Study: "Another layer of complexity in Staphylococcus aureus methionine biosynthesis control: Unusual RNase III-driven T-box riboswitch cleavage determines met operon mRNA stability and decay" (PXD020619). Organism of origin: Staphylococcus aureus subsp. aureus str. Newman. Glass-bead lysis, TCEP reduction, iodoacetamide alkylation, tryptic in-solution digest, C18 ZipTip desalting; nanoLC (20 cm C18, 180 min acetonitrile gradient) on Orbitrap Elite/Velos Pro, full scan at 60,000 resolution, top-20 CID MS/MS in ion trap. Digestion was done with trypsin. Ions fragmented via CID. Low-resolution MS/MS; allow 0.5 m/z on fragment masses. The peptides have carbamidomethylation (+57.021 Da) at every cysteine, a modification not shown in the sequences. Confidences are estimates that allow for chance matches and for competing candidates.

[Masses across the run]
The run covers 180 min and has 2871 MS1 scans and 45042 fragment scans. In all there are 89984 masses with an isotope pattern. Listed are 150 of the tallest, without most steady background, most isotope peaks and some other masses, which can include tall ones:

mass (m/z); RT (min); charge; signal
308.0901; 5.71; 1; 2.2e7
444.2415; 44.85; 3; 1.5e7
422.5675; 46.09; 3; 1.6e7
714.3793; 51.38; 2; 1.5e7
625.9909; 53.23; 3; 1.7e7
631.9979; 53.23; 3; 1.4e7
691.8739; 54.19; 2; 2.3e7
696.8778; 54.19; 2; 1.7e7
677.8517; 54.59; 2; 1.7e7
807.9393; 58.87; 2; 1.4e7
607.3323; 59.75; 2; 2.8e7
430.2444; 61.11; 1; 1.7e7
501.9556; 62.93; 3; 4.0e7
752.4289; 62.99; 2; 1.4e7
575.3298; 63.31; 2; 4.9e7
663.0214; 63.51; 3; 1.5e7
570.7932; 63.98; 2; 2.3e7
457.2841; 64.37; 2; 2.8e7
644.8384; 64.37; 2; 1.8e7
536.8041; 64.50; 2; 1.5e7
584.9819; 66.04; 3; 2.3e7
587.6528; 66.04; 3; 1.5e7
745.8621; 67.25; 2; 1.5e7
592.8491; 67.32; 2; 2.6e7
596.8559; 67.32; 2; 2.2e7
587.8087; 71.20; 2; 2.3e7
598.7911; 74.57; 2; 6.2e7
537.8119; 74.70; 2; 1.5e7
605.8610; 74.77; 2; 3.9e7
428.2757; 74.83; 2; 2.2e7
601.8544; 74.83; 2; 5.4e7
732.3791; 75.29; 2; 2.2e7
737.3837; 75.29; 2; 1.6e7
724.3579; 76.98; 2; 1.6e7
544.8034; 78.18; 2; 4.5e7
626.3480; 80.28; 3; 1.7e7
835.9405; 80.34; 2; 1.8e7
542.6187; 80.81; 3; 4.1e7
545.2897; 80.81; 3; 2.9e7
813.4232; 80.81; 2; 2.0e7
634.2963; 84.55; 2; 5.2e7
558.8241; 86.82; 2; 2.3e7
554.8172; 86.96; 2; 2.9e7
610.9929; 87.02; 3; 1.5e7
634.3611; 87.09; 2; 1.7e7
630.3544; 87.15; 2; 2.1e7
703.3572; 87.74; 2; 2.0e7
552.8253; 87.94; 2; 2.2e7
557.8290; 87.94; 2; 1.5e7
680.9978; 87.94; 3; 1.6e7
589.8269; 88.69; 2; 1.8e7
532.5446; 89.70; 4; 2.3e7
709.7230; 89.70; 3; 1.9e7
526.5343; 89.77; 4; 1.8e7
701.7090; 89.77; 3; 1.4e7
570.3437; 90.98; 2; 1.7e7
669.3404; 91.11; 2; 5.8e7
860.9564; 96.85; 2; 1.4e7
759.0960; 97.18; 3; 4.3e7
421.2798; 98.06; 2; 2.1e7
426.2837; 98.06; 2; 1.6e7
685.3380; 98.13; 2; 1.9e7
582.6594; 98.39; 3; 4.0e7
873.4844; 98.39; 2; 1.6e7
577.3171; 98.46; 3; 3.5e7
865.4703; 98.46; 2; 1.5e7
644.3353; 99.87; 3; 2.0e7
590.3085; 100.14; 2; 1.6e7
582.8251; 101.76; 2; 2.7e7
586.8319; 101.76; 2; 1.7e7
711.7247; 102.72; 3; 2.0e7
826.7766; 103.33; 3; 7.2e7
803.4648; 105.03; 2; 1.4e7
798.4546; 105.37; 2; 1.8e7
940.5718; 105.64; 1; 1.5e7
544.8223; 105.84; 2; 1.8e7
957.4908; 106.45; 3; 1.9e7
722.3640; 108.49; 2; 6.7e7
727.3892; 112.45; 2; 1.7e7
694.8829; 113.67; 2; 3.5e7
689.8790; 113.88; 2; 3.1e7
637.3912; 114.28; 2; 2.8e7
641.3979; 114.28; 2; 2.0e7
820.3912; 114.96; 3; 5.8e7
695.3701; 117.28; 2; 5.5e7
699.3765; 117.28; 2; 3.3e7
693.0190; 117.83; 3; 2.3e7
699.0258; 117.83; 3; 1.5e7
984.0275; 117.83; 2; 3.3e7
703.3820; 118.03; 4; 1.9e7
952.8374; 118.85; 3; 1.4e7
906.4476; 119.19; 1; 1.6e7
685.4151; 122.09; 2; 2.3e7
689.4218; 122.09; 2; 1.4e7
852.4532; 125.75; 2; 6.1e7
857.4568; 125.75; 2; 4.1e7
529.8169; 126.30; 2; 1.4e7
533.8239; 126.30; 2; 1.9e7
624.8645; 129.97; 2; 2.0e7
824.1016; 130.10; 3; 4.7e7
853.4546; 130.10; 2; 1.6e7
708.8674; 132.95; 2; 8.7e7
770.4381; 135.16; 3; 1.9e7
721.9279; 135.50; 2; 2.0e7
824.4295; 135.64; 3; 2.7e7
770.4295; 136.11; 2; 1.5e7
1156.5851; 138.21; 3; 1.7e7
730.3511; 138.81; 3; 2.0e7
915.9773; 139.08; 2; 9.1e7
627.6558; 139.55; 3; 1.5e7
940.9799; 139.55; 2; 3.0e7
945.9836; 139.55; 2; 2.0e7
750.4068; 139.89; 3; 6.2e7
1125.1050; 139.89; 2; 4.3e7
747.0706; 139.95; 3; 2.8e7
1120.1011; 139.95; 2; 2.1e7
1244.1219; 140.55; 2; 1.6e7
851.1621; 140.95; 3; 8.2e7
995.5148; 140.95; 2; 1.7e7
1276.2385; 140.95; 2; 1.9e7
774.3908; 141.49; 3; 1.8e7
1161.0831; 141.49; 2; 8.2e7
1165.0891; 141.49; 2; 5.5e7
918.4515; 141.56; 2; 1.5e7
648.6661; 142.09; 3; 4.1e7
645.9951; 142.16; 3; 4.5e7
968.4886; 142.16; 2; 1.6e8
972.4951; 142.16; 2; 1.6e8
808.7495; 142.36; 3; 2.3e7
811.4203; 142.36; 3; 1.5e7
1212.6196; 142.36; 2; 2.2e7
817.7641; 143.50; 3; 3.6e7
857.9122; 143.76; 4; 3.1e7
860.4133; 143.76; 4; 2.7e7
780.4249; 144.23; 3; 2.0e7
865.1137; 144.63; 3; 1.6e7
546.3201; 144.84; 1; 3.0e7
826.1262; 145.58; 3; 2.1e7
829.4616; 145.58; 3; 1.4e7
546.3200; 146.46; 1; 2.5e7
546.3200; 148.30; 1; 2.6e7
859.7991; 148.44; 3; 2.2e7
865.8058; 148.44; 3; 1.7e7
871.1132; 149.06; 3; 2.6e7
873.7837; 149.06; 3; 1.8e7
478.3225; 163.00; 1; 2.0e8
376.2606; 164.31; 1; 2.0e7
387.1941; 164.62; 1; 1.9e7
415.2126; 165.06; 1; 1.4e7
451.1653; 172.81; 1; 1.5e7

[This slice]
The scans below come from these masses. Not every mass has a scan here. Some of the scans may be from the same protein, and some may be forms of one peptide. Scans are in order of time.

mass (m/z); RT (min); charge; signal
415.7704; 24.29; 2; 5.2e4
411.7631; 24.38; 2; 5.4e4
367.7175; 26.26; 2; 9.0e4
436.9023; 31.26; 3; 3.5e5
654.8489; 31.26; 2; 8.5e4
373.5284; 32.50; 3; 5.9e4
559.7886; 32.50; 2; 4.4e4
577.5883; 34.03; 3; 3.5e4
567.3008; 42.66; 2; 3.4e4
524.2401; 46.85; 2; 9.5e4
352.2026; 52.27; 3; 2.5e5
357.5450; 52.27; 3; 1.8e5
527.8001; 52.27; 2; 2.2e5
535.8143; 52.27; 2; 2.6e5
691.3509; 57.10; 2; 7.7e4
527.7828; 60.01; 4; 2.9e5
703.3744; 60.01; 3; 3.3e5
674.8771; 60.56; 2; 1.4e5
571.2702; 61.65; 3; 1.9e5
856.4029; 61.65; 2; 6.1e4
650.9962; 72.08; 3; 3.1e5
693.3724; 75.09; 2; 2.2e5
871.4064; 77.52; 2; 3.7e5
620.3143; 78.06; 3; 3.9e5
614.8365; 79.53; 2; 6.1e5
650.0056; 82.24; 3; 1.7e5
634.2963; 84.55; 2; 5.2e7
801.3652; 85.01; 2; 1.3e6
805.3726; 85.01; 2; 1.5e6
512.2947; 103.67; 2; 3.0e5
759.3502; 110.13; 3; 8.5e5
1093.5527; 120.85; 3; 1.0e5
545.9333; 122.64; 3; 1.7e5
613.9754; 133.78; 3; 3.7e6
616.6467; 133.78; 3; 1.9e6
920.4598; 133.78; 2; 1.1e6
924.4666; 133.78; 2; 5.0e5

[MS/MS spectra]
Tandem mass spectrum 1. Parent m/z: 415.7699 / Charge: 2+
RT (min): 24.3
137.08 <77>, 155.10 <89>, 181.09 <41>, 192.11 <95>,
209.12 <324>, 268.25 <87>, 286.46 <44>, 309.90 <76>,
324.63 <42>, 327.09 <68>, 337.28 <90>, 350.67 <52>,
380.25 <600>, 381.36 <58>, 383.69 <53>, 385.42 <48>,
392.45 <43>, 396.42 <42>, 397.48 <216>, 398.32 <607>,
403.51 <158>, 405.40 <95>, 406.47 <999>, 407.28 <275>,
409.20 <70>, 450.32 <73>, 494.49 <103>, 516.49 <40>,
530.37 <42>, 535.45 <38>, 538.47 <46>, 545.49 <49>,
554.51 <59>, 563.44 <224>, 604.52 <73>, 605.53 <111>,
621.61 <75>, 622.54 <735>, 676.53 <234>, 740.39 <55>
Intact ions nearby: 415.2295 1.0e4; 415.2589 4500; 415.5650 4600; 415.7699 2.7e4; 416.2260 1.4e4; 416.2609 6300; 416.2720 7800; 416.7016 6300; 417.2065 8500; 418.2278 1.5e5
Sequence: AHQLIIK[Label:13C(6)15N(2)] (0.99)
Protein: Oligopeptidase F (NWMN_0870, A0A0H3KBV6)
Peaks accounted for:
m/z 155.10: y1 +K[Label:13C(6)15N(2)]
m/z 268.25: y2 +I
m/z 381.36: y3 +I
m/z 494.49: y4 +L
m/z 622.54: y5 +Q
m/z 380.25: y6++ +H
m/z 209.12: b2 +AH
m/z 337.28: b3 +Q
m/z 450.32: b4 +L
m/z 563.44: b5 +I
m/z 676.53: b6 +I
m/z 604.52: y5-H2O
m/z 605.53: y5-NH3
m/z 545.49: b5-H2O
m/z 535.45: a5
m/z 406.47: precursor-H2O++

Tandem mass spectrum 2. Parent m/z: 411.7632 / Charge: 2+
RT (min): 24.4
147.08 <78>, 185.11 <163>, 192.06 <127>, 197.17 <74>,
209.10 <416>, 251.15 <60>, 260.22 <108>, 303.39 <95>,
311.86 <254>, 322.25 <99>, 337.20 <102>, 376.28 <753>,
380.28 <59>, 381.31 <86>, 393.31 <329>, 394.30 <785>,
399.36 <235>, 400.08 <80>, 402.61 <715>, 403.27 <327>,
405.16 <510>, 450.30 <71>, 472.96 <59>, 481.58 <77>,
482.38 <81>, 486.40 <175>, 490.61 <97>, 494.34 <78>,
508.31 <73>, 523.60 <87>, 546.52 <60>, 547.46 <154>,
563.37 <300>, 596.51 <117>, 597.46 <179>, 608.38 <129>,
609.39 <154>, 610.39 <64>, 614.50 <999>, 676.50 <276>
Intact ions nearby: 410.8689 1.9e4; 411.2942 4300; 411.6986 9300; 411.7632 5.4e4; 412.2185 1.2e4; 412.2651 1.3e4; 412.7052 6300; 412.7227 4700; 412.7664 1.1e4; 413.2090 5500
Against scan 1, this peptide measures about 8.01 Da lighter. The peaks in common include scan 1's b2, b3, b4, b5 and b6. Shifted by that mass, divided by the ion's charge: scan 1's y1 to 147.08, y2 to 260.22, y4 to 486.40, y5 to 614.50, y6++ to 376.28.
Sequence: AHQLIIK (0.99)
Protein: Oligopeptidase F (NWMN_0870, A0A0H3KBV6)
Peaks accounted for:
m/z 147.08: y1 +K
m/z 260.22: y2 +I
m/z 486.40: y4 +LI
m/z 614.50: y5 +Q
m/z 376.28: y6++ +H
m/z 209.10: b2 +AH
m/z 337.20: b3 +Q
m/z 450.30: b4 +L
m/z 563.37: b5 +I
m/z 676.50: b6 +I
m/z 597.46: y5-NH3
m/z 402.61: precursor-H2O++

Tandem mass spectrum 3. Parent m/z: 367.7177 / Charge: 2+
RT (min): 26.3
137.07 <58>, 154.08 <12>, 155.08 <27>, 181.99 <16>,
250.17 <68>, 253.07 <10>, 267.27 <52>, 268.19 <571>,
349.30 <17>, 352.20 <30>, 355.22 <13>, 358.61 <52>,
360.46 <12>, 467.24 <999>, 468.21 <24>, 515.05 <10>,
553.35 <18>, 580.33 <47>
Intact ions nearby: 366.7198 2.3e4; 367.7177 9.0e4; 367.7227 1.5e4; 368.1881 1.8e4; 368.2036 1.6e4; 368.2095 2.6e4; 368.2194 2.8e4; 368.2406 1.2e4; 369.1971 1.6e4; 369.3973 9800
Sequence: unidentified

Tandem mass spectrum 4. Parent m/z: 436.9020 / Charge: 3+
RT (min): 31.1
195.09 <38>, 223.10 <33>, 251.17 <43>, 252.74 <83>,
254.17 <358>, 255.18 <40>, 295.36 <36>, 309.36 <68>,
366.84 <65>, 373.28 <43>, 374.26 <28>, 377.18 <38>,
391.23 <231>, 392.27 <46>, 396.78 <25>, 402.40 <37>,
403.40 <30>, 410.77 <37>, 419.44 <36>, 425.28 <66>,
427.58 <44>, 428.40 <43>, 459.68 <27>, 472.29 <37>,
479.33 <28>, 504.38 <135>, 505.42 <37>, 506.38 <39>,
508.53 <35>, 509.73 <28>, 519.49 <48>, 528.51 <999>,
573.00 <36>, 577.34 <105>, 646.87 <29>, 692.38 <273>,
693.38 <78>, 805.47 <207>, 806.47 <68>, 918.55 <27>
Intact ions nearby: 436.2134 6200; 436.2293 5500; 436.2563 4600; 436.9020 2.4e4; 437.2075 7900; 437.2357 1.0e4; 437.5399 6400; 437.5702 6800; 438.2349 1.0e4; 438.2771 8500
Sequence: RPHILDAETEK (0.99)
Protein: Oligopeptidase F (NWMN_0870, A0A0H3KBV6)
Peaks accounted for:
m/z 377.18: y3 +TEK
m/z 506.38: y4 +E
m/z 577.34: y5 +A
m/z 692.38: y6 +D
m/z 805.47: y7 +L
m/z 918.55: y8 +I
m/z 528.51: y9++ +H
m/z 254.17: b2 +RP
m/z 391.23: b3 +H
m/z 504.38: b4 +I
m/z 252.74: b4++
m/z 309.36: b5++ +L
m/z 366.84: b6++ +D
m/z 402.40: b7++ +A
m/z 373.28: b3-H2O
m/z 392.27: b3 13C
m/z 505.42: b4 13C
m/z 693.38: y6 13C
m/z 806.47: y7 13C

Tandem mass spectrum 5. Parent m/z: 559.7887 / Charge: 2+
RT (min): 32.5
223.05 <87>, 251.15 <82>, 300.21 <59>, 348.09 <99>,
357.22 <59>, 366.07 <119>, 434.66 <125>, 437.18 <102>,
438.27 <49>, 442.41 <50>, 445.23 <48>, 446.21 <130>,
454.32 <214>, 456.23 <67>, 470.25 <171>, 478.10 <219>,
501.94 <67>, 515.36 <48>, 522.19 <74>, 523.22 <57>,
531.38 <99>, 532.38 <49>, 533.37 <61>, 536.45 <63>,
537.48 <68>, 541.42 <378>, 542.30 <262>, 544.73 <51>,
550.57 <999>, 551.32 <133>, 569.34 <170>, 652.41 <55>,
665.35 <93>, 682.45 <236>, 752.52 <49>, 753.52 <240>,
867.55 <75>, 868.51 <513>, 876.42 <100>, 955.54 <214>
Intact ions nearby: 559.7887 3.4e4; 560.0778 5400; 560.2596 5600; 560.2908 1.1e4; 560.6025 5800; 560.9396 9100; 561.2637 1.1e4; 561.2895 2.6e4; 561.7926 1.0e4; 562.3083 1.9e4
Sequence: YSDAIDYK[Label:13C(6)15N(2)]K[Label:13C(6)15N(2)] (0.99)
Protein: Uncharacterized protein (NWMN_0364, A0A0H3K685)
Peaks accounted for:
m/z 454.32: y3 +YK[Label:13C(6)15N(2)]K[Label:13C(6)15N(2)]
m/z 569.34: y4 +D
m/z 682.45: y5 +I
m/z 753.52: y6 +A
m/z 868.51: y7 +D
m/z 955.54: y8 +S
m/z 251.15: b2 +YS
m/z 366.07: b3 +D
m/z 437.18: b4 +A
m/z 665.35: b6 +ID
m/z 348.09: b3-H2O
m/z 223.05: a2
m/z 550.57: precursor-H2O++

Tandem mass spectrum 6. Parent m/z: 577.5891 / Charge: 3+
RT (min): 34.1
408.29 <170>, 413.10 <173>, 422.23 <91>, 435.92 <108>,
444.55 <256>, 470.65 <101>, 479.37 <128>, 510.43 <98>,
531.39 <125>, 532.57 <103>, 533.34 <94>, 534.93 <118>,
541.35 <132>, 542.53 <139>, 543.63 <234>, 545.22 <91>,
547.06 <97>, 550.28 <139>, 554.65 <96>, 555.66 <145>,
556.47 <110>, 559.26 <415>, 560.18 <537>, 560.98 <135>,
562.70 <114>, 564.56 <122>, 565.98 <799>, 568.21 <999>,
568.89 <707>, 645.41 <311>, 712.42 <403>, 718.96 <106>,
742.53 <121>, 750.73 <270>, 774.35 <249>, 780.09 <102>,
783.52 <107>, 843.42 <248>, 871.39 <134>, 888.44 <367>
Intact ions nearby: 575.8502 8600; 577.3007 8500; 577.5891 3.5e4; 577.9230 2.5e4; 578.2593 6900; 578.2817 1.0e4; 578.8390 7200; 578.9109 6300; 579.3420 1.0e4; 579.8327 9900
Sequence: TEK[Label:13C(6)15N(2)]EDTMNENDNFK[Label:13C(6)15N(2)] (0.99)
Protein: Uncharacterized protein (NWMN_0364, A0A0H3K685)
Peaks accounted for:
m/z 531.39: y4
m/z 645.41: y5 +N
m/z 774.35: y6 +E
m/z 888.44: y7 +N
m/z 510.43: y8++ +M
m/z 712.42: b6
m/z 843.42: b7 +M
m/z 422.23: b7++
m/z 534.93: b9-H2O++
m/z 479.37: b8++ or b4-NH3

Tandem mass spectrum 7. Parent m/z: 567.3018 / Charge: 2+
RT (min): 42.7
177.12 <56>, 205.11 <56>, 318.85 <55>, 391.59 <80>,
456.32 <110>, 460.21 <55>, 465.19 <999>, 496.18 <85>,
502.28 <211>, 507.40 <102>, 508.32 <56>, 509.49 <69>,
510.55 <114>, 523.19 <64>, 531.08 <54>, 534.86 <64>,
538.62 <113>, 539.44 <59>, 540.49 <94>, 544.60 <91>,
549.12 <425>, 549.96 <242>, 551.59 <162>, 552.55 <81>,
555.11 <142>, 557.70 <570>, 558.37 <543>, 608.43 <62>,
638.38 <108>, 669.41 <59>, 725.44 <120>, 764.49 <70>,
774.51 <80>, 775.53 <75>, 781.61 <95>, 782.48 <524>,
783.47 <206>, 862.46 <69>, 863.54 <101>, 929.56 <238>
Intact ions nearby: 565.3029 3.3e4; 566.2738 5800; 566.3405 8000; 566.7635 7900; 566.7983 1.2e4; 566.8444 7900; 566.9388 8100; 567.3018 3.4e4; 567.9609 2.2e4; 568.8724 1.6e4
Sequence: GFFGSK[Label:13C(6)15N(2)]PYSK[Label:13C(6)15N(2)] (0.99)
Protein: Uracil-DNA glycosylase (ung, A6QEN4)
Peaks accounted for:
m/z 502.28: y4
m/z 638.38: y5 +K[Label:13C(6)15N(2)]
m/z 725.44: y6 +S
m/z 782.48: y7 +G
m/z 929.56: y8 +F
m/z 465.19: y8++
m/z 205.11: b2 +GF
m/z 496.18: b5 +FGS
m/z 764.49: y7-H2O
m/z 456.32: y8-H2O++
m/z 177.12: a2
m/z 558.37: precursor-H2O++
m/z 783.47: y7 13C

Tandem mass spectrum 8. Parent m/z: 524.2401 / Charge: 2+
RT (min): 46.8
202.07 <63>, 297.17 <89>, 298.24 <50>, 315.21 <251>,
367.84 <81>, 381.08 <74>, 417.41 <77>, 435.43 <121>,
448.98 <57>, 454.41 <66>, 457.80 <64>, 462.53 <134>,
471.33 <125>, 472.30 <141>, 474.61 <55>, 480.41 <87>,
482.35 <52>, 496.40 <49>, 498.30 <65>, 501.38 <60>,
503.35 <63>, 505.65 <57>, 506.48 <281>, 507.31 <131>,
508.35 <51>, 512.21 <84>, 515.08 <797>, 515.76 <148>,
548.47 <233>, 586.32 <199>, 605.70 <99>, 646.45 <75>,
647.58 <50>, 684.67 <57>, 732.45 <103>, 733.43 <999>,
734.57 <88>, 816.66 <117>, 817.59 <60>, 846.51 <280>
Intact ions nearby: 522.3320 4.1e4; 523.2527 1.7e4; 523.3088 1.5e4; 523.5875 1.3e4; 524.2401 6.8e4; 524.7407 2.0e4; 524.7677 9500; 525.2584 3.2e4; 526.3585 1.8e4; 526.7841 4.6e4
Sequence: NSIFNGDR[Label:13C(6)15N(4)]D (0.99)
Protein: GMP reductase (guaC, A6QGN9)
Peaks accounted for:
m/z 472.30: y4
m/z 586.32: y5 +N
m/z 733.43: y6 +F
m/z 846.51: y7 +I
m/z 202.07: b2 +NS
m/z 315.21: b3 +I
m/z 454.41: y4-H2O
m/z 297.17: b3-H2O
m/z 515.08: precursor-H2O++
m/z 734.57: y6 13C

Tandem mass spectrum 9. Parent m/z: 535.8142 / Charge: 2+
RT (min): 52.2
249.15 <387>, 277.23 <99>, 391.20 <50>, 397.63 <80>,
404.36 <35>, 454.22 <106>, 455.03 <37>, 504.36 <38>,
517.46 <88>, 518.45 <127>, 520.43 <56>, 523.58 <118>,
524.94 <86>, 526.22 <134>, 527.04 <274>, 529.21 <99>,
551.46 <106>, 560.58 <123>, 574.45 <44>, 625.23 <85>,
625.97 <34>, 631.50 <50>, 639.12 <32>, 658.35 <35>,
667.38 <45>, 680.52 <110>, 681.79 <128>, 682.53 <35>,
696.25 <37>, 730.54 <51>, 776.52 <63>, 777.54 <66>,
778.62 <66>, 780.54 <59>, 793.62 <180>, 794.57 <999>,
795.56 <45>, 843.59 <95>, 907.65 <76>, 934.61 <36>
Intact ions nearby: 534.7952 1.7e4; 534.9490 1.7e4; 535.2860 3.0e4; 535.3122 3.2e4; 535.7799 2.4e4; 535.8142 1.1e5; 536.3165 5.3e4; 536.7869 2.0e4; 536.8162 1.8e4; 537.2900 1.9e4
Sequence: YINEFLK[Label:13C(6)15N(2)]K[Label:13C(6)15N(2)] (0.99)
Protein: Oligopeptidase F (NWMN_0870, A0A0H3KBV6)
Peaks accounted for:
m/z 404.36: y3 +LK[Label:13C(6)15N(2)]K[Label:13C(6)15N(2)]
m/z 551.46: y4 +F
m/z 680.52: y5 +E
m/z 794.57: y6 +N
m/z 907.65: y7 +I
m/z 454.22: y7++
m/z 277.23: b2 +YI
m/z 391.20: b3 +N
m/z 520.43: b4 +E
m/z 667.38: b5 +F
m/z 780.54: b6 +L
m/z 776.52: y6-H2O
m/z 777.54: y6-NH3
m/z 249.15: a2
m/z 527.04: precursor-H2O++
m/z 795.56: y6 13C

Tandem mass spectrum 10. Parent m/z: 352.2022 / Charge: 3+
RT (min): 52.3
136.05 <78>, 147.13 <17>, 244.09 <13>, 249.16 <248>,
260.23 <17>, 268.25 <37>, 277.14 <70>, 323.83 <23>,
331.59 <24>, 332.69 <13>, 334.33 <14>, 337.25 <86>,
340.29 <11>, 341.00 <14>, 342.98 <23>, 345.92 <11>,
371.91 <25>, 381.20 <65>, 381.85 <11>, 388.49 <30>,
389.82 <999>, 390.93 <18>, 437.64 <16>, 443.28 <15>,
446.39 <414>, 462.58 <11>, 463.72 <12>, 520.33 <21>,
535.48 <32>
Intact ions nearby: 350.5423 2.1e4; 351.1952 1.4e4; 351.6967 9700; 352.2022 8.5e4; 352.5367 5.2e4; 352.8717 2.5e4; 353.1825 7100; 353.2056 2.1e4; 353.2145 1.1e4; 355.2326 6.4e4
Compared with scan 9, the neutral mass is about 16.03 Da lighter. Shared peaks include scan 9's b2 and b4. Shifted by that mass, divided by the ion's charge: scan 9's y3 to 388.49, y4 to 535.48, y7++ to 446.39.
Sequence: YINEFLKK (0.99)
Protein: Oligopeptidase F (NWMN_0870, A0A0H3KBV6)
Peaks accounted for:
m/z 388.49: y3 +LKK
m/z 535.48: y4 +F
m/z 268.25: y4++
m/z 389.82: y6++ +NE
m/z 446.39: y7++ +I
m/z 277.14: b2 +YI
m/z 520.33: b4 +NE
m/z 323.83: y5-H2O++
m/z 249.16: a2

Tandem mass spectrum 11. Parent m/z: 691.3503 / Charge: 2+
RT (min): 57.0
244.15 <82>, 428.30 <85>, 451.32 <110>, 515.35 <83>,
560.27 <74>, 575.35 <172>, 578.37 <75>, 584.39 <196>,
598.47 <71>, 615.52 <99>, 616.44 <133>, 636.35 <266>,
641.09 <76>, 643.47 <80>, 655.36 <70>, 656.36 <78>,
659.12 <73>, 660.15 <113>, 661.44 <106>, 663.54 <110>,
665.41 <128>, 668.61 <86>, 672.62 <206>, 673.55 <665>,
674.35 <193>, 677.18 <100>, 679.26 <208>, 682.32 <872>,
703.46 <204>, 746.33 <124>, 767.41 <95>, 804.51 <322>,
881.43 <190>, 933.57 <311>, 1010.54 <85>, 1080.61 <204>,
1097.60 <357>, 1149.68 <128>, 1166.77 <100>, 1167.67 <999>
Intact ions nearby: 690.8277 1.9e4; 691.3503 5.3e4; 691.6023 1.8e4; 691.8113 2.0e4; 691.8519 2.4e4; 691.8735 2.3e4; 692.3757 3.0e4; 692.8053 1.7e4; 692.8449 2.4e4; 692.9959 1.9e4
Sequence: TISFETSTSSVSK[Label:13C(6)15N(2)] (0.99)
Protein: Aspartate carbamoyltransferase catalytic subunit (pyrB, A6QGA1)
Peaks accounted for:
m/z 428.30: y4
m/z 515.35: y5 +S
m/z 616.44: y6 +T
m/z 703.46: y7 +S
m/z 804.51: y8 +T
m/z 933.57: y9 +E
m/z 1080.61: y10 +F
m/z 1167.67: y11 +S
m/z 584.39: y11++
m/z 641.09: y12++ +I
m/z 578.37: b5
m/z 679.26: b6 +T
m/z 598.47: y6-H2O
m/z 1149.68: y11-H2O
m/z 575.35: y11-H2O++
m/z 560.27: b5-H2O
m/z 661.44: b6-H2O
m/z 682.32: precursor-H2O++

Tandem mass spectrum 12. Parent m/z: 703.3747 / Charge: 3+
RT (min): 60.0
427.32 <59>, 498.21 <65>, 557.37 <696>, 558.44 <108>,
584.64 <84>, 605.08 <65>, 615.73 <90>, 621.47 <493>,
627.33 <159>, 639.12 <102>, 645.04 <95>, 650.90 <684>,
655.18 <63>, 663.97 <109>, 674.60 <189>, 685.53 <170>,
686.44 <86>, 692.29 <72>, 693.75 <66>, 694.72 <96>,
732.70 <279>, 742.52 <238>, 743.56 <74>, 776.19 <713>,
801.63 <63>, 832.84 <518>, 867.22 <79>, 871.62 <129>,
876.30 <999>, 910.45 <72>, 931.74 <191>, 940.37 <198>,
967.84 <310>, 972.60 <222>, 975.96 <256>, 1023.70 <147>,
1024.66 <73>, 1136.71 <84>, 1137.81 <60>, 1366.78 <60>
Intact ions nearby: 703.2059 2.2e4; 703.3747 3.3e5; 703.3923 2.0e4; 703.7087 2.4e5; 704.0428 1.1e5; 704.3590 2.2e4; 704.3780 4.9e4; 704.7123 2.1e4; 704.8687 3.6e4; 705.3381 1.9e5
Sequence: SAAQSLSHQILTEGKPAVDR (0.99)
Protein: Oligopeptidase F (NWMN_0870, A0A0H3KBV6)
Peaks accounted for:
m/z 557.37: y5
m/z 685.53: y6 +K
m/z 742.52: y7 +G
m/z 871.62: y8 +E
m/z 972.60: y9 +T
m/z 663.97: y12++ +QIL
m/z 732.70: y13++ +H
m/z 776.19: y14++ +S
m/z 832.84: y15++ +L
m/z 876.30: y16++ +S
m/z 584.64: y16+++
m/z 940.37: y17++ +Q
m/z 975.96: y18++ +A
m/z 650.90: y18+++
m/z 674.60: y19+++ +A
m/z 910.45: b9
m/z 1023.70: b10 +I
m/z 1136.71: b11 +L
m/z 1366.78: b13 +TE
m/z 967.84: b19++
m/z 655.18: y12-H2O++
m/z 867.22: y16-H2O++
m/z 427.32: b5-H2O
m/z 627.33: b7-H2O or y17+++
m/z 686.44: y6 13C
m/z 743.56: y7 13C
m/z 1024.66: b10 13C
m/z 1137.81: b11 13C

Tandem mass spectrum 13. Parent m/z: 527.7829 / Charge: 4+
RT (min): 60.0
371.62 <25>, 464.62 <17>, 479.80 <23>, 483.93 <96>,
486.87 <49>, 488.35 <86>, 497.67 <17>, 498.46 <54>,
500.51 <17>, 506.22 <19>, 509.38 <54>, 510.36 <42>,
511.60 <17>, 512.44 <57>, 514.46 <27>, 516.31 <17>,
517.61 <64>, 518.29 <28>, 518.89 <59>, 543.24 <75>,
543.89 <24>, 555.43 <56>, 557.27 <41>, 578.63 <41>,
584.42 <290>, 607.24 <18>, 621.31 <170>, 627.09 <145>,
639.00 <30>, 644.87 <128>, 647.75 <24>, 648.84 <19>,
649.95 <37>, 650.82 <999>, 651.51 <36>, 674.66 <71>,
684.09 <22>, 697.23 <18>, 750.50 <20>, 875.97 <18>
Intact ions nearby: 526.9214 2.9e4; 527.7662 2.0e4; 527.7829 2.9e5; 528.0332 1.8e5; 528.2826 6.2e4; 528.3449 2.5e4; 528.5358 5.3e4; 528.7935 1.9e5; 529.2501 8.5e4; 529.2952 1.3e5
The same neutral mass as scan 12, in a different charge state and at about the same time. Shared peaks include that scan's y5, y16+++ and y18+++.
Sequence: SAAQSLSHQILTEGKPAVDR (0.99)
Protein: Oligopeptidase F (NWMN_0870, A0A0H3KBV6)
Peaks accounted for:
m/z 557.27: y5
m/z 543.24: y10++
m/z 584.42: y16+++
m/z 650.82: y18+++ +AQ
m/z 684.09: b13++
m/z 644.87: y18-H2O+++

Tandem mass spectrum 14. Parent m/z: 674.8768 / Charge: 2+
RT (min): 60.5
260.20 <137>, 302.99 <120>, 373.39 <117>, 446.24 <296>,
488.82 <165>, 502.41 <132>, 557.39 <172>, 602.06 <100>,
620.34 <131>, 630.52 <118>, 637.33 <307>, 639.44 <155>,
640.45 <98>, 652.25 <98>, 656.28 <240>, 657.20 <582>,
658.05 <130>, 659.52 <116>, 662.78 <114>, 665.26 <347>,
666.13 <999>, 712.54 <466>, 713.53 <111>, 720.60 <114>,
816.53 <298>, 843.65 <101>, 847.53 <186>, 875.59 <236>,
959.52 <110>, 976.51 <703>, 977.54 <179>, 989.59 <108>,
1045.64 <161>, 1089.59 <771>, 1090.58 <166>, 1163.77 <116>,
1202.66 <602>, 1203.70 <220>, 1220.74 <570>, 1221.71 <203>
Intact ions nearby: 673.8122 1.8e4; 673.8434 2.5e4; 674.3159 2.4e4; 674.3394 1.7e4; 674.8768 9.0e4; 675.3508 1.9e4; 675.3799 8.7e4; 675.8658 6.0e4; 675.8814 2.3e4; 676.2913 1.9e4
Sequence: KGSSNYPIEILK (0.99)
Protein: Oligopeptidase F (NWMN_0870, A0A0H3KBV6)
Peaks accounted for:
m/z 260.20: y2 +LK
m/z 373.39: y3 +I
m/z 502.41: y4 +E
m/z 712.54: y6 +PI
m/z 875.59: y7 +Y
m/z 989.59: y8 +N
m/z 1163.77: y10 +SS
m/z 1220.74: y11 +G
m/z 637.33: b6
m/z 847.53: b8 +PI
m/z 976.51: b9 +E
m/z 488.82: b9++
m/z 1089.59: b10 +I
m/z 1202.66: b11 +L
m/z 620.34: b6-NH3
m/z 959.52: b9-NH3
m/z 446.24: a5
m/z 602.06: b11++ or y11-H2O++
m/z 666.13: precursor-H2O++
m/z 713.53: y6 13C
m/z 977.54: b9 13C
m/z 1090.58: b10 13C
m/z 1221.71: y11 13C

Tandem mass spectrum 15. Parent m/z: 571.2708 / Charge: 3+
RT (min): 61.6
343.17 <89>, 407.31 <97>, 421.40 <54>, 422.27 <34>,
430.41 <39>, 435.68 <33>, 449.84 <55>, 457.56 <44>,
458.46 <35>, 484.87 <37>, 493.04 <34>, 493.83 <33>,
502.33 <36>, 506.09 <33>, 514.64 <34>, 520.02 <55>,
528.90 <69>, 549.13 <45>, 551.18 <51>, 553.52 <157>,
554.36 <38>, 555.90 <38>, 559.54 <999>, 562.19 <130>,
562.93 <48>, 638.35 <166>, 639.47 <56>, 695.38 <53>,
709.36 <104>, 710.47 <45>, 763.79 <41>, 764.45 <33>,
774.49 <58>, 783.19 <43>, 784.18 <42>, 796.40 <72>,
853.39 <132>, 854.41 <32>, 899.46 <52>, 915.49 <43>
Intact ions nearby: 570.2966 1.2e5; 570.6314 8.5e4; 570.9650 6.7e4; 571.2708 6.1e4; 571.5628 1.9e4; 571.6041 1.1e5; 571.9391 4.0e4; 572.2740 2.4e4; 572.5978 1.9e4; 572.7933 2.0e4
Sequence: QYKEYFGSASEFQK (0.99)
Protein: GMP reductase (guaC, A6QGN9)
Peaks accounted for:
m/z 638.35: y5
m/z 709.36: y6 +A
m/z 796.40: y7 +S
m/z 853.39: y8 +G
m/z 502.33: b8++
m/z 639.47: y5 13C
m/z 710.47: y6 13C
m/z 854.41: y8 13C

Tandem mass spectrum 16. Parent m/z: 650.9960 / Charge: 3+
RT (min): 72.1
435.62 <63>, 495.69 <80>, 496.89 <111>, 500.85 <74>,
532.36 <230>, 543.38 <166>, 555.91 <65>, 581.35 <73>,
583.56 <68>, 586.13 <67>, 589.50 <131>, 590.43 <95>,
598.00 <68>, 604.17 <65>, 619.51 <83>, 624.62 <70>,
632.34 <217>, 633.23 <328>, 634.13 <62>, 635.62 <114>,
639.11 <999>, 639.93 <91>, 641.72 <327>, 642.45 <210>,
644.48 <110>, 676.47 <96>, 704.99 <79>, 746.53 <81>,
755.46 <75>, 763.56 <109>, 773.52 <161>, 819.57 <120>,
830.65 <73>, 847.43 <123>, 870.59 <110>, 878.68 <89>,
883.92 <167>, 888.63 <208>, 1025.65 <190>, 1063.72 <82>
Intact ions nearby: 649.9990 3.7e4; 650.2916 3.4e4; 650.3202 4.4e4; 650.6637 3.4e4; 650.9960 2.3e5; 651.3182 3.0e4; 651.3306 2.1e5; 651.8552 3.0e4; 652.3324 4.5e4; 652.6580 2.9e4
Sequence: K[Label:13C(6)15N(2)]ALESIIDNADETTQER[Label:13C(6)15N(4)] (0.99)
Protein: 3-hydroxy-3-methylglutaryl coenzyme A synthase (mvaS, A0A0H3KAI2)
Peaks accounted for:
m/z 543.38: y4
m/z 644.48: y5 +T
m/z 773.52: y6 +E
m/z 888.63: y7 +D
m/z 763.56: b7
m/z 878.68: b8 +D
m/z 496.89: b9++ +N
m/z 1063.72: b10 +A
m/z 532.36: b10++
m/z 704.99: b13++ +DET
m/z 819.57: b15++ +TQ
m/z 883.92: b16++ +E
m/z 870.59: y7-H2O
m/z 642.45: y11-H2O++
m/z 746.53: b14-H2O++ or b7-NH3

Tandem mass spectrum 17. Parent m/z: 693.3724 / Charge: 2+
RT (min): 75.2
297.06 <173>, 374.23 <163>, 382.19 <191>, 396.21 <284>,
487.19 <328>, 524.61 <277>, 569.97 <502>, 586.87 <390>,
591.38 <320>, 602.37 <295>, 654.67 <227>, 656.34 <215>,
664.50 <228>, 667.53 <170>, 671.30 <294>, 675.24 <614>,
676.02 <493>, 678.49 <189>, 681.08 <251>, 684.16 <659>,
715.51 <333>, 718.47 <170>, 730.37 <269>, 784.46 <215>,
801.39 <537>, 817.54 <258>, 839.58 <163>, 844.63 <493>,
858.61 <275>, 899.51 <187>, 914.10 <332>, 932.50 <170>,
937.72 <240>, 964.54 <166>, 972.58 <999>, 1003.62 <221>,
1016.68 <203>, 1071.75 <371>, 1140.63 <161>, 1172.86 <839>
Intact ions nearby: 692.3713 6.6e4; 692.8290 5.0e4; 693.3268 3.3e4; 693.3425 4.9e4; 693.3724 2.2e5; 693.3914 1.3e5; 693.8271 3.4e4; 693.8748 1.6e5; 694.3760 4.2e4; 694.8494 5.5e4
Sequence: NVTVQELDLQAR (0.99)
Protein: Enterotoxin type A (sea, A0A0H3KHN8) (or a close relative)
Peaks accounted for:
m/z 374.23: y3 +QAR
m/z 602.37: y5 +DL
m/z 715.51: y6 +L
m/z 844.63: y7 +E
m/z 972.58: y8 +Q
m/z 1071.75: y9 +V
m/z 1172.86: y10 +T
m/z 586.87: y10++
m/z 671.30: b6
m/z 784.46: b7 +L
m/z 899.51: b8 +D
m/z 1140.63: b10 +LQ
m/z 297.06: b3-H2O
m/z 396.21: b4-H2O
m/z 487.19: y4 or y8++
m/z 684.16: precursor-H2O++

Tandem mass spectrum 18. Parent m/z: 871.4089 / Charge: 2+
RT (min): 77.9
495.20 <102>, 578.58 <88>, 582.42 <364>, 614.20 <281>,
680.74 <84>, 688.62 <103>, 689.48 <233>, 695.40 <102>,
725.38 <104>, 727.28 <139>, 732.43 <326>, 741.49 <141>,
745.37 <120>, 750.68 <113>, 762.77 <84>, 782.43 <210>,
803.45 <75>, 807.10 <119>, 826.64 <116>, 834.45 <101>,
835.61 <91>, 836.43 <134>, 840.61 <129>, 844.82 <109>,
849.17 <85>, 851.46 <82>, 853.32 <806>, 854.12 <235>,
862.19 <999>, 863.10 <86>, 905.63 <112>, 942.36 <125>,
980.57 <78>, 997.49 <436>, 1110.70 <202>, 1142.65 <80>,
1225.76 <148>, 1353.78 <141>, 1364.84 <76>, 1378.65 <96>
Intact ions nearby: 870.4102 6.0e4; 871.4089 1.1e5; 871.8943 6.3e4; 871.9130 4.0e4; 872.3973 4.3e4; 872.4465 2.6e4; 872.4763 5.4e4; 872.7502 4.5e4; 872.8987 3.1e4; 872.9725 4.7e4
Sequence: EMQQDLQSSISYAGGK (0.99)
Protein: GMP reductase (guaC, A6QGN9)
Peaks accounted for:
m/z 582.42: y6
m/z 695.40: y7 +I
m/z 782.43: y8 +S
m/z 997.49: y10 +QS
m/z 1110.70: y11 +L
m/z 1225.76: y12 +D
m/z 1353.78: y13 +Q
m/z 741.49: y14++ +Q
m/z 807.10: y15++ +M
m/z 745.37: b6
m/z 980.57: y10-NH3
m/z 732.43: y14-H2O++
m/z 1142.65: b10-H2O
m/z 862.19: precursor-H2O++

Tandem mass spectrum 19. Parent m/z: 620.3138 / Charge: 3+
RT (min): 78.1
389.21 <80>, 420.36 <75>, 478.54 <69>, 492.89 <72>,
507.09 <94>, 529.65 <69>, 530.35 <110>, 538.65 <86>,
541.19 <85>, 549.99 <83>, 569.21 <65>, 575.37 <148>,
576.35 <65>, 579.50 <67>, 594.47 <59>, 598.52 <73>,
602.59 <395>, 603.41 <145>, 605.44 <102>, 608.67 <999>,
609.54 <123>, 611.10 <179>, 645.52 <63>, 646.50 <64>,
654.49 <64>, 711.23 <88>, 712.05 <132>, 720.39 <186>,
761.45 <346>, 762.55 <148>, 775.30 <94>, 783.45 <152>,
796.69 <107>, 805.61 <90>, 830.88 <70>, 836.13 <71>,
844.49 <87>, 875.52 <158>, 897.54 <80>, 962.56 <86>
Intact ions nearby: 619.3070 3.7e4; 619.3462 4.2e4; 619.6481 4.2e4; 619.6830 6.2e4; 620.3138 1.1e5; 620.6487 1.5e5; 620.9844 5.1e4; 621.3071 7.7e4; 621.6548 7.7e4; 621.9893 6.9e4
Sequence: LK[Label:13C(6)15N(2)]GISFENSNGEWAYK[Label:13C(6)15N(2)] (0.99)
Protein: Uncharacterized protein (NWMN_0364, A0A0H3K685)
Peaks accounted for:
m/z 389.21: y3 +AYK[Label:13C(6)15N(2)]
m/z 575.37: y4 +W
m/z 761.45: y6 +GE
m/z 875.52: y7 +N
m/z 962.56: y8 +S
m/z 538.65: y9++ +N
m/z 720.39: y12++ +SFE
m/z 805.61: y14++ +GI
m/z 420.36: b4
m/z 654.49: b6 +SF
m/z 783.45: b7 +E
m/z 897.54: b8 +N
m/z 492.89: b9++ +S
m/z 549.99: b10++ +N
m/z 594.47: y10-H2O++
m/z 576.35: y4 13C
m/z 762.55: y6 13C

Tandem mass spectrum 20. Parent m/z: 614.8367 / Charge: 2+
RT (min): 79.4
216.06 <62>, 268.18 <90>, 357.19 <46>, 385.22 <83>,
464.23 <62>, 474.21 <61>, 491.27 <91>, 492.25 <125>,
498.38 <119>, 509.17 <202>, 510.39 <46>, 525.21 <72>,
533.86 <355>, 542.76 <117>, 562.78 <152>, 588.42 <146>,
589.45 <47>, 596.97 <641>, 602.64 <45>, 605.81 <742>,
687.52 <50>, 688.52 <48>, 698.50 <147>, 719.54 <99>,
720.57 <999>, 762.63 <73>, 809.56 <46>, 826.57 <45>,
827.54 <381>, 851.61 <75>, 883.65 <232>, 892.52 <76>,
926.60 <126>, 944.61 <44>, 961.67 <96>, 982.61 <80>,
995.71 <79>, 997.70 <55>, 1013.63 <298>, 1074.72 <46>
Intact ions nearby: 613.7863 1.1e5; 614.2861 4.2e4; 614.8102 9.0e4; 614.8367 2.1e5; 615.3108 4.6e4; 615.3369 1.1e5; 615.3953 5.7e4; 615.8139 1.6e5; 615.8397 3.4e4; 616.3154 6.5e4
Sequence: GSSNYPIEILK[Label:13C(6)15N(2)] (0.99)
Protein: Oligopeptidase F (NWMN_0870, A0A0H3KBV6)
Peaks accounted for:
m/z 268.18: y2 +LK[Label:13C(6)15N(2)]
m/z 720.57: y6
m/z 883.65: y7 +Y
m/z 997.70: y8 +N
m/z 542.76: y9++ +S
m/z 509.17: b5
m/z 719.54: b7 +PI
m/z 961.67: b9 +EI
m/z 1074.72: b10 +L
m/z 533.86: y9-H2O++
m/z 491.27: b5-H2O
m/z 492.25: b5-NH3
m/z 588.42: b6-H2O
m/z 944.61: b9-NH3
m/z 605.81: precursor-H2O++

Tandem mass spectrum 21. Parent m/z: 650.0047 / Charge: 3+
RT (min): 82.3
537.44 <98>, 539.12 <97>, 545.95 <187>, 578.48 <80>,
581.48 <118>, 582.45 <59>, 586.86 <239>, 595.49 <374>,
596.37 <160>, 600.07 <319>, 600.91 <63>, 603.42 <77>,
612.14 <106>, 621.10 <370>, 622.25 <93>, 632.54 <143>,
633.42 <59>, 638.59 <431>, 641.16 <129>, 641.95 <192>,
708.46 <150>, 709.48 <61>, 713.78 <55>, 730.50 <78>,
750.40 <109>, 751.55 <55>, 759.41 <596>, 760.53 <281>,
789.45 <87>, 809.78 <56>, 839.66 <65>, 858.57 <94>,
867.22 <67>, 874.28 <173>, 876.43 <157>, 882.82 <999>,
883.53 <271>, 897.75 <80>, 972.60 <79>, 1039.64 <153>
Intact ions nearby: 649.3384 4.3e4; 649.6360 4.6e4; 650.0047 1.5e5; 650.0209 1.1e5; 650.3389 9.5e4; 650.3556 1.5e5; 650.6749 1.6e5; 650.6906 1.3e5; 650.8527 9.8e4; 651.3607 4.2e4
Sequence: ALSNNHIPENVYDNLVK[Label:13C(6)15N(2)] (0.90)
Protein: Oligopeptidase F (NWMN_0870, A0A0H3KBV6)
Peaks accounted for:
m/z 759.41: y6
m/z 858.57: y7 +V
m/z 972.60: y8 +N
m/z 600.07: y10++ +PE
m/z 882.82: y15++
m/z 750.40: b7
m/z 545.95: b10++ +PEN
m/z 595.49: b11++ +V
m/z 897.75: b16++
m/z 751.55: b7 13C
m/z 760.53: y6 13C

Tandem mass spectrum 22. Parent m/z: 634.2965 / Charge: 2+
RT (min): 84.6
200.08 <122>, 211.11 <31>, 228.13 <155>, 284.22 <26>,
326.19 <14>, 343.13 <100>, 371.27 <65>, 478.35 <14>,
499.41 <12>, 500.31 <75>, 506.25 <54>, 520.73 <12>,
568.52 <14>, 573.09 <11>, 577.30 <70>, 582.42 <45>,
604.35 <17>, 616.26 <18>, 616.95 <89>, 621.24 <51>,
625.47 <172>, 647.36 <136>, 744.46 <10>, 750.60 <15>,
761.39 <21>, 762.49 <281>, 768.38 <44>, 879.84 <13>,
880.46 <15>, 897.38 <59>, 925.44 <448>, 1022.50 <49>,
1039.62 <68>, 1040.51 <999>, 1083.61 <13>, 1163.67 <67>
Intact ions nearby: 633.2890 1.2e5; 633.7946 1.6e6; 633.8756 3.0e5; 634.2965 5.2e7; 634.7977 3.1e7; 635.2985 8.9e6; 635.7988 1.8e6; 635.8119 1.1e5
Sequence: no peptide assigned

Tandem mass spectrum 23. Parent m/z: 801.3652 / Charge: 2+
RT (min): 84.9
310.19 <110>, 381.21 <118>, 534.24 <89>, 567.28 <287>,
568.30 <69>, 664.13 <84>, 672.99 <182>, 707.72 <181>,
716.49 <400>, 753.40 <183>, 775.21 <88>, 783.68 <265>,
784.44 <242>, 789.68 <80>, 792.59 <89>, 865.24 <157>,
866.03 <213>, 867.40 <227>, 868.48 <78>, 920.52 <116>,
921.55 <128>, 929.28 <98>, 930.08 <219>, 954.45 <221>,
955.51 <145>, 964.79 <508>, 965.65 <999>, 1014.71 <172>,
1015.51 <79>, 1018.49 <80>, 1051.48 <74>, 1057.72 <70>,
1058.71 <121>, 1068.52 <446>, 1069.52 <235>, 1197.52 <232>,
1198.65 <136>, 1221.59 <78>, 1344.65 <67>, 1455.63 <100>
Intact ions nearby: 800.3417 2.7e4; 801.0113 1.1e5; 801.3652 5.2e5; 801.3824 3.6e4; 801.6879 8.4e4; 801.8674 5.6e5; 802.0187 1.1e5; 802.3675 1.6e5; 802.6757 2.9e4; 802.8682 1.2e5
Sequence: GISFENSNGEWAYK (0.99)
Protein: Uncharacterized protein (NWMN_0364, A0A0H3K685)
Peaks accounted for:
m/z 310.19: y2 +YK
m/z 381.21: y3 +A
m/z 567.28: y4 +W
m/z 753.40: y6 +GE
m/z 867.40: y7 +N
m/z 954.45: y8 +S
m/z 1068.52: y9 +N
m/z 1197.52: y10 +E
m/z 1344.65: y11 +F
m/z 672.99: y11++
m/z 716.49: y12++ +S
m/z 534.24: b5
m/z 1221.59: b11
m/z 1455.63: b13 +AY
m/z 1051.48: y9-NH3
m/z 1018.49: b10-NH3
m/z 792.59: precursor-H2O++
m/z 568.30: y4 13C
m/z 868.48: y7 13C
m/z 955.51: y8 13C
m/z 1069.52: y9 13C
m/z 1198.65: y10 13C

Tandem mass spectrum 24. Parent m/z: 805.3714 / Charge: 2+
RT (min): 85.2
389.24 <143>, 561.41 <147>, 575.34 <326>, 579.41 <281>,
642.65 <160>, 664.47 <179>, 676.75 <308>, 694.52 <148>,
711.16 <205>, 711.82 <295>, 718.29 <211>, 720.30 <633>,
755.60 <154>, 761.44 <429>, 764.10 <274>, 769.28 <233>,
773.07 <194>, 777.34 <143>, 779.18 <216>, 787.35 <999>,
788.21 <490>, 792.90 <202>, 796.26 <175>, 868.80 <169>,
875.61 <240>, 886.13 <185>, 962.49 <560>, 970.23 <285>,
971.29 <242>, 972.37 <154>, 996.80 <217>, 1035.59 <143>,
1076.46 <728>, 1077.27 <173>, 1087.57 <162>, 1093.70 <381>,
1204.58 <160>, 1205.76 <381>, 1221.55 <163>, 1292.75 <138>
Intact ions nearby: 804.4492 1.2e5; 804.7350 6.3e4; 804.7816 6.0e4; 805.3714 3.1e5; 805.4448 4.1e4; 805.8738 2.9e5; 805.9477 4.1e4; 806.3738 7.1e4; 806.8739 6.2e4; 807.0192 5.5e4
Relative to scan 23, the neutral mass is about 8.01 Da heavier. Shared peaks include that scan's b11. Moved by the same mass: scan 23's y3 to 389.24, y4 to 575.34, y6 to 761.44, y7 to 875.61, y8 to 962.49.
Sequence: GISFENSNGEWAYK[Label:13C(6)15N(2)] (0.99)
Protein: Uncharacterized protein (NWMN_0364, A0A0H3K685)
Peaks accounted for:
m/z 389.24: y3 +AYK[Label:13C(6)15N(2)]
m/z 575.34: y4 +W
m/z 761.44: y6 +GE
m/z 875.61: y7 +N
m/z 962.49: y8 +S
m/z 1076.46: y9 +N
m/z 1205.76: y10 +E
m/z 676.75: y11++ +F
m/z 720.30: y12++ +S
m/z 1035.59: b10
m/z 1221.55: b11 +W
m/z 1292.75: b12 +A
m/z 718.29: b7-NH3
m/z 1204.58: b11-NH3
m/z 796.26: precursor-H2O++
m/z 1077.27: y9 13C

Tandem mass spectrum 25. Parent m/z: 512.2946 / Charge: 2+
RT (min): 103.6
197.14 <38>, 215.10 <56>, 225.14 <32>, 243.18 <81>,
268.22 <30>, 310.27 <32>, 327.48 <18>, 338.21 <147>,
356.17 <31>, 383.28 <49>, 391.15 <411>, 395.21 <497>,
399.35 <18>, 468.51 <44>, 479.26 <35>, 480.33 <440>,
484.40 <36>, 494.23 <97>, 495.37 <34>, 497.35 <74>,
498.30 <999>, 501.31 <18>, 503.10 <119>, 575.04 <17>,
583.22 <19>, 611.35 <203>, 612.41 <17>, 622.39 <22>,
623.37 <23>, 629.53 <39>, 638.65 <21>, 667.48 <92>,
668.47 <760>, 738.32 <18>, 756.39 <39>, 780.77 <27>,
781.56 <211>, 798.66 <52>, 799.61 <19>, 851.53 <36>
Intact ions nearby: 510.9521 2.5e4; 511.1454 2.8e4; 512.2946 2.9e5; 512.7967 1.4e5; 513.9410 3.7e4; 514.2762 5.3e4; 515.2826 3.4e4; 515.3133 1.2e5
Sequence: ELLGLDDLK[Label:13C(6)15N(2)] (0.99)
Protein: Oligopeptidase F (NWMN_0870, A0A0H3KBV6)
Peaks accounted for:
m/z 268.22: y2 +LK[Label:13C(6)15N(2)]
m/z 383.28: y3 +D
m/z 498.30: y4 +D
m/z 611.35: y5 +L
m/z 668.47: y6 +G
m/z 781.56: y7 +L
m/z 391.15: y7++
m/z 243.18: b2 +EL
m/z 356.17: b3 +L
m/z 756.39: b7
m/z 225.14: b2-H2O
m/z 338.21: b3-H2O
m/z 395.21: b4-H2O
m/z 623.37: b6-H2O
m/z 851.53: b8-H2O
m/z 215.10: a2
m/z 503.10: precursor-H2O++
m/z 612.41: y5 13C

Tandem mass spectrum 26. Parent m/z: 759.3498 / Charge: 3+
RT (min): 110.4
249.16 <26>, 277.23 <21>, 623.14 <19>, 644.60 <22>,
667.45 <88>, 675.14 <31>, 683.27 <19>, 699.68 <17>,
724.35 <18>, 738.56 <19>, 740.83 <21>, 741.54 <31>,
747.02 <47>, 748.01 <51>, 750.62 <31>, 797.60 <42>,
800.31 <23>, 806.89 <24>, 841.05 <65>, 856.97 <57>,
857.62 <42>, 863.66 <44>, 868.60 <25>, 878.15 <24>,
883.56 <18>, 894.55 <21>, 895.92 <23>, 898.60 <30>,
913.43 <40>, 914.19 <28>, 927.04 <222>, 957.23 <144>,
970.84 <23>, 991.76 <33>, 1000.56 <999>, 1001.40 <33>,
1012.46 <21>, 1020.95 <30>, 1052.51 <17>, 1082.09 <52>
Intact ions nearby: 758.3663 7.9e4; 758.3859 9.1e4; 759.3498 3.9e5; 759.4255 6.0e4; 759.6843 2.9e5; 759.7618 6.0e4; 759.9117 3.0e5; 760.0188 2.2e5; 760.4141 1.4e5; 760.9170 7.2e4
Sequence: LYFGDSVETDEDISKEWSR (0.99)
Protein: Oligopeptidase F (NWMN_0870, A0A0H3KBV6)
Peaks accounted for:
m/z 748.01: y12++
m/z 797.60: y13++ +V
m/z 841.05: y14++ +S
m/z 898.60: y15++ +D
m/z 927.04: y16++ +G
m/z 1000.56: y17++ +F
m/z 667.45: y17+++
m/z 1082.09: y18++ +Y
m/z 277.23: b2 +LY
m/z 683.27: b6
m/z 1012.46: b9 +VET
m/z 249.16: a2

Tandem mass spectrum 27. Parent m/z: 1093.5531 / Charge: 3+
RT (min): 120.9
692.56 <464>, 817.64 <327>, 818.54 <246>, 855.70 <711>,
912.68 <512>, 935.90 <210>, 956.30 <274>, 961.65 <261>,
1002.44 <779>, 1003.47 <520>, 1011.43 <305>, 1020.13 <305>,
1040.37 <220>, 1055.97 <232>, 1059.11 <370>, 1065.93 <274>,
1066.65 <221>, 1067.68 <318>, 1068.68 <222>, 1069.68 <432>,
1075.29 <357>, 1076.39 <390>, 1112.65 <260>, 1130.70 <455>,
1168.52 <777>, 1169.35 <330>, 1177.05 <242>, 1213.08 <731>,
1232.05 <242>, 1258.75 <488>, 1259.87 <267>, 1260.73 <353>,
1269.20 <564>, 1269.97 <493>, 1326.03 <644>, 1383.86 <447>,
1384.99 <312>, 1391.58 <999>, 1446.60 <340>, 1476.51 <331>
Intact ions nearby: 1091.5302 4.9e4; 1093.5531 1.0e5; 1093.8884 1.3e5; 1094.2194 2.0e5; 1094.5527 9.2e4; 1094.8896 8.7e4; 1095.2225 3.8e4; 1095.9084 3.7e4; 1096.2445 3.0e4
Sequence: GLIVFHTSTEPSVNYDLFGAQGQNSNTLLR (0.60) / other (0.40)
Protein: Enterotoxin type A (sea, A0A0H3KHN8), if the peptide is right
Peaks accounted for:
m/z 1002.44: y9
m/z 1130.70: y10 +Q
m/z 1258.75: y12 +GA
m/z 956.30: y17++
m/z 1213.08: y22++
m/z 855.70: b8
m/z 1011.43: b18++
m/z 1075.29: b20++ +GA
m/z 1232.05: b23++ +QGQ
m/z 1112.65: y10-H2O
m/z 817.64: y7 or y15++
m/z 1003.47: y9 13C
m/z 1259.87: y12 13C

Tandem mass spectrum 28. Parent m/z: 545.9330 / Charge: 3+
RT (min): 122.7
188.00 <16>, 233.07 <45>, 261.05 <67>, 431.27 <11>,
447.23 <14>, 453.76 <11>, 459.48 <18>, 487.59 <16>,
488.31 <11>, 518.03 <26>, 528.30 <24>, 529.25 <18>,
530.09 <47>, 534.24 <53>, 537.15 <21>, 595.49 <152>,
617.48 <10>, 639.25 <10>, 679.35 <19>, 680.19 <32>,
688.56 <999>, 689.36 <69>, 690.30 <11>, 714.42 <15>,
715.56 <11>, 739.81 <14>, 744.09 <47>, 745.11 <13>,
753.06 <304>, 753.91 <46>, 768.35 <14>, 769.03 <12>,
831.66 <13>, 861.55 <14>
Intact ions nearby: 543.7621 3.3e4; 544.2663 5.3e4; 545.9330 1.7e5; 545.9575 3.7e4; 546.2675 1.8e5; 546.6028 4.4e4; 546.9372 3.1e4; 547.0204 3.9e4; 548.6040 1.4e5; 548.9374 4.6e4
Sequence: MEWSQIFHDITTK (0.99)
Protein: Uracil-DNA glycosylase (ung, A6QEN4)
Peaks accounted for:
m/z 714.42: y6
m/z 595.49: y10++
m/z 688.56: y11++ +W
m/z 753.06: y12++ +E
m/z 261.05: b2 +ME
m/z 534.24: b4 +WS
m/z 744.09: y12-H2O++

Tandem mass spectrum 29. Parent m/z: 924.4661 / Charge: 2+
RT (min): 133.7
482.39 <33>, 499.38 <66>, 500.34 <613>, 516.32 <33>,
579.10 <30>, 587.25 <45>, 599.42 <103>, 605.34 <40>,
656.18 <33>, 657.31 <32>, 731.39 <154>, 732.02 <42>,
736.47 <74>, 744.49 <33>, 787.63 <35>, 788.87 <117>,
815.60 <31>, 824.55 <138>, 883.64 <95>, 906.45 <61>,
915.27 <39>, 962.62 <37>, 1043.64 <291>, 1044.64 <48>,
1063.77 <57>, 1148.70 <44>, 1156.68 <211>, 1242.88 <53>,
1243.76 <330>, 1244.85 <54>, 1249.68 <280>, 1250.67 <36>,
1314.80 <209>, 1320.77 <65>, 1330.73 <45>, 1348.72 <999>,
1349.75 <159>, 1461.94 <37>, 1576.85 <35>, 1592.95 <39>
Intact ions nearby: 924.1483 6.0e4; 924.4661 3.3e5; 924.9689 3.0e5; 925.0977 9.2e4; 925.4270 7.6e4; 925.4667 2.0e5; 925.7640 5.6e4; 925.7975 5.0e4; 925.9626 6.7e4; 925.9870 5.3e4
Sequence: SLADFASLCFHVPFTK[Label:13C(6)15N(2)] (0.99)
Protein: 3-hydroxy-3-methylglutaryl coenzyme A synthase (mvaS, A0A0H3KAI2)
Peaks accounted for:
m/z 500.34: y4
m/z 599.42: y5 +V
m/z 736.47: y6 +H
m/z 883.64: y7 +F
m/z 1043.64: y8 +C
m/z 1156.68: y9 +L
m/z 579.10: y9++
m/z 1243.76: y10 +S
m/z 1314.80: y11 +A
m/z 1461.94: y12 +F
m/z 731.39: y12++
m/z 1576.85: y13 +D
m/z 788.87: y13++
m/z 824.55: y14++ +A
m/z 605.34: b6
m/z 1249.68: b11
m/z 1348.72: b12 +V
m/z 1592.95: b14 +PF
m/z 482.39: y4-H2O
m/z 815.60: y14-H2O++
m/z 516.32: b5-H2O
m/z 587.25: b6-H2O
m/z 787.63: b8-H2O
m/z 1330.73: b12-H2O
m/z 1320.77: a12
m/z 1044.64: y8 13C
m/z 1244.85: y10 13C
m/z 1250.67: b11 13C
m/z 1349.75: b12 13C

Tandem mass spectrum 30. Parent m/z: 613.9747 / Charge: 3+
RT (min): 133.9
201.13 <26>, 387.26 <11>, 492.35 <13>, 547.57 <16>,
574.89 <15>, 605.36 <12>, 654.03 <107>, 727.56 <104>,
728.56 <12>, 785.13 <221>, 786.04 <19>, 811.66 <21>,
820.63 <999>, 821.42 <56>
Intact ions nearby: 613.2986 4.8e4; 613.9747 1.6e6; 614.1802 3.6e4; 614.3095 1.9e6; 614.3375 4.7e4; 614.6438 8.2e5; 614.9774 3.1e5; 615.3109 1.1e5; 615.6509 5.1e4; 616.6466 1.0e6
Relative to scan 29, the neutral mass is about 8.02 Da lighter. The peaks in common include scan 29's b6. Shifted by that mass, divided by the ion's charge: scan 29's y4 to 492.35, y12++ to 727.56, y13++ to 785.13, y14++ to 820.63.
Sequence: SLADFASLCFHVPFTK (0.99)
Protein: 3-hydroxy-3-methylglutaryl coenzyme A synthase (mvaS, A0A0H3KAI2)
Peaks accounted for:
m/z 492.35: y4
m/z 654.03: y11++
m/z 727.56: y12++ +F
m/z 785.13: y13++ +D
m/z 820.63: y14++ +A
m/z 201.13: b2 +SL
m/z 387.26: b4 +AD
m/z 605.36: b6 +FA
m/z 811.66: y14-H2O++

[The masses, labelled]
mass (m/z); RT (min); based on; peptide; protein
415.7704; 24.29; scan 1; AHQLIIK[Label:13C(6)15N(2)]; Oligopeptidase F (A0A0H3KBV6)
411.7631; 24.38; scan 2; AHQLIIK; Oligopeptidase F (A0A0H3KBV6)
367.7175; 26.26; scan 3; unassigned; -
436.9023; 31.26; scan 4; RPHILDAETEK; Oligopeptidase F (A0A0H3KBV6)
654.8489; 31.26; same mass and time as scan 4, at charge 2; RPHILDAETEK; Oligopeptidase F (A0A0H3KBV6)
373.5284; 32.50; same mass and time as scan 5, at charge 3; YSDAIDYK[Label:13C(6)15N(2)]K[Label:13C(6)15N(2)]; Uncharacterized protein (A0A0H3K685)
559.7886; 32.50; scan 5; YSDAIDYK[Label:13C(6)15N(2)]K[Label:13C(6)15N(2)]; Uncharacterized protein (A0A0H3K685)
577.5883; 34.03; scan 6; TEK[Label:13C(6)15N(2)]EDTMNENDNFK[Label:13C(6)15N(2)]; Uncharacterized protein (A0A0H3K685)
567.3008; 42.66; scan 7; GFFGSK[Label:13C(6)15N(2)]PYSK[Label:13C(6)15N(2)]; ung
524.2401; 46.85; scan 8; NSIFNGDR[Label:13C(6)15N(4)]D; guaC
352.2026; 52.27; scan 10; YINEFLKK; Oligopeptidase F (A0A0H3KBV6)
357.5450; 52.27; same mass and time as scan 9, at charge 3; YINEFLK[Label:13C(6)15N(2)]K[Label:13C(6)15N(2)]; Oligopeptidase F (A0A0H3KBV6)
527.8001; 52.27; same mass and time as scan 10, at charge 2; YINEFLKK; Oligopeptidase F (A0A0H3KBV6)
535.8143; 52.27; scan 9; YINEFLK[Label:13C(6)15N(2)]K[Label:13C(6)15N(2)]; Oligopeptidase F (A0A0H3KBV6)
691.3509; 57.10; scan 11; TISFETSTSSVSK[Label:13C(6)15N(2)]; pyrB
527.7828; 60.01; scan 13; SAAQSLSHQILTEGKPAVDR; Oligopeptidase F (A0A0H3KBV6)
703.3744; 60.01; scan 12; SAAQSLSHQILTEGKPAVDR; Oligopeptidase F (A0A0H3KBV6)
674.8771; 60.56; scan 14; KGSSNYPIEILK; Oligopeptidase F (A0A0H3KBV6)
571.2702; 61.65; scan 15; QYKEYFGSASEFQK; guaC
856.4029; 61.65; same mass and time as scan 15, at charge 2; QYKEYFGSASEFQK; guaC
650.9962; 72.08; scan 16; K[Label:13C(6)15N(2)]ALESIIDNADETTQER[Label:13C(6)15N(4)]; mvaS
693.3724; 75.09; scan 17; NVTVQELDLQAR; sea (or a close relative)
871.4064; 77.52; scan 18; EMQQDLQSSISYAGGK; guaC
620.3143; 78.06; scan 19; LK[Label:13C(6)15N(2)]GISFENSNGEWAYK[Label:13C(6)15N(2)]; Uncharacterized protein (A0A0H3K685)
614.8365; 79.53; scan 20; GSSNYPIEILK[Label:13C(6)15N(2)]; Oligopeptidase F (A0A0H3KBV6)
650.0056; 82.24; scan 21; ALSNNHIPENVYDNLVK[Label:13C(6)15N(2)]; Oligopeptidase F (A0A0H3KBV6)
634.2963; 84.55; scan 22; unassigned; -
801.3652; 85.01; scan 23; GISFENSNGEWAYK; Uncharacterized protein (A0A0H3K685)
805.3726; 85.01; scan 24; GISFENSNGEWAYK[Label:13C(6)15N(2)]; Uncharacterized protein (A0A0H3K685)
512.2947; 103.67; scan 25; ELLGLDDLK[Label:13C(6)15N(2)]; Oligopeptidase F (A0A0H3KBV6)
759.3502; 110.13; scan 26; LYFGDSVETDEDISKEWSR; Oligopeptidase F (A0A0H3KBV6)
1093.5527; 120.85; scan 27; GLIVFHTSTEPSVNYDLFGAQGQNSNTLLR (uncertain); sea, if the peptide is right
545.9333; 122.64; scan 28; MEWSQIFHDITTK; ung
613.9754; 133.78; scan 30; SLADFASLCFHVPFTK; mvaS
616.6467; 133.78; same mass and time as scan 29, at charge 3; SLADFASLCFHVPFTK[Label:13C(6)15N(2)]; mvaS
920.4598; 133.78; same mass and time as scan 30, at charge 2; SLADFASLCFHVPFTK; mvaS
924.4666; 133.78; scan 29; SLADFASLCFHVPFTK[Label:13C(6)15N(2)]; mvaS

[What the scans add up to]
- Scans 1, 2, 4, 9, 10, 12, 13, 14, 20, 21, 25 and 26: 9 peptides of Oligopeptidase F (NWMN_0870, A0A0H3KBV6). These scans cover residues 100-106, 150-160, 261-277, 295-303, 496-514 and 532-570 of its 602 residues.
- Scans 5, 6, 19, 23 and 24: 4 peptides of Uncharacterized protein (NWMN_0364, A0A0H3K685). These scans cover residues 71-86 and 112-134 of its 190 residues.
- Scans 7 and 28: 2 peptides of Uracil-DNA glycosylase (ung, A6QEN4). These scans cover residues 1-13 and 189-198 of its 218 residues.
- Scans 8, 15 and 18: 3 peptides of GMP reductase (guaC, A6QGN9). These scans cover residues 249-262, 287-302 and 317-325 of its 325 residues.
- Scans 16, 29 and 30: 2 peptides of 3-hydroxy-3-methylglutaryl coenzyme A synthase (mvaS, A0A0H3KAI2). These scans cover residues 223-238 and 242-258 of its 388 residues.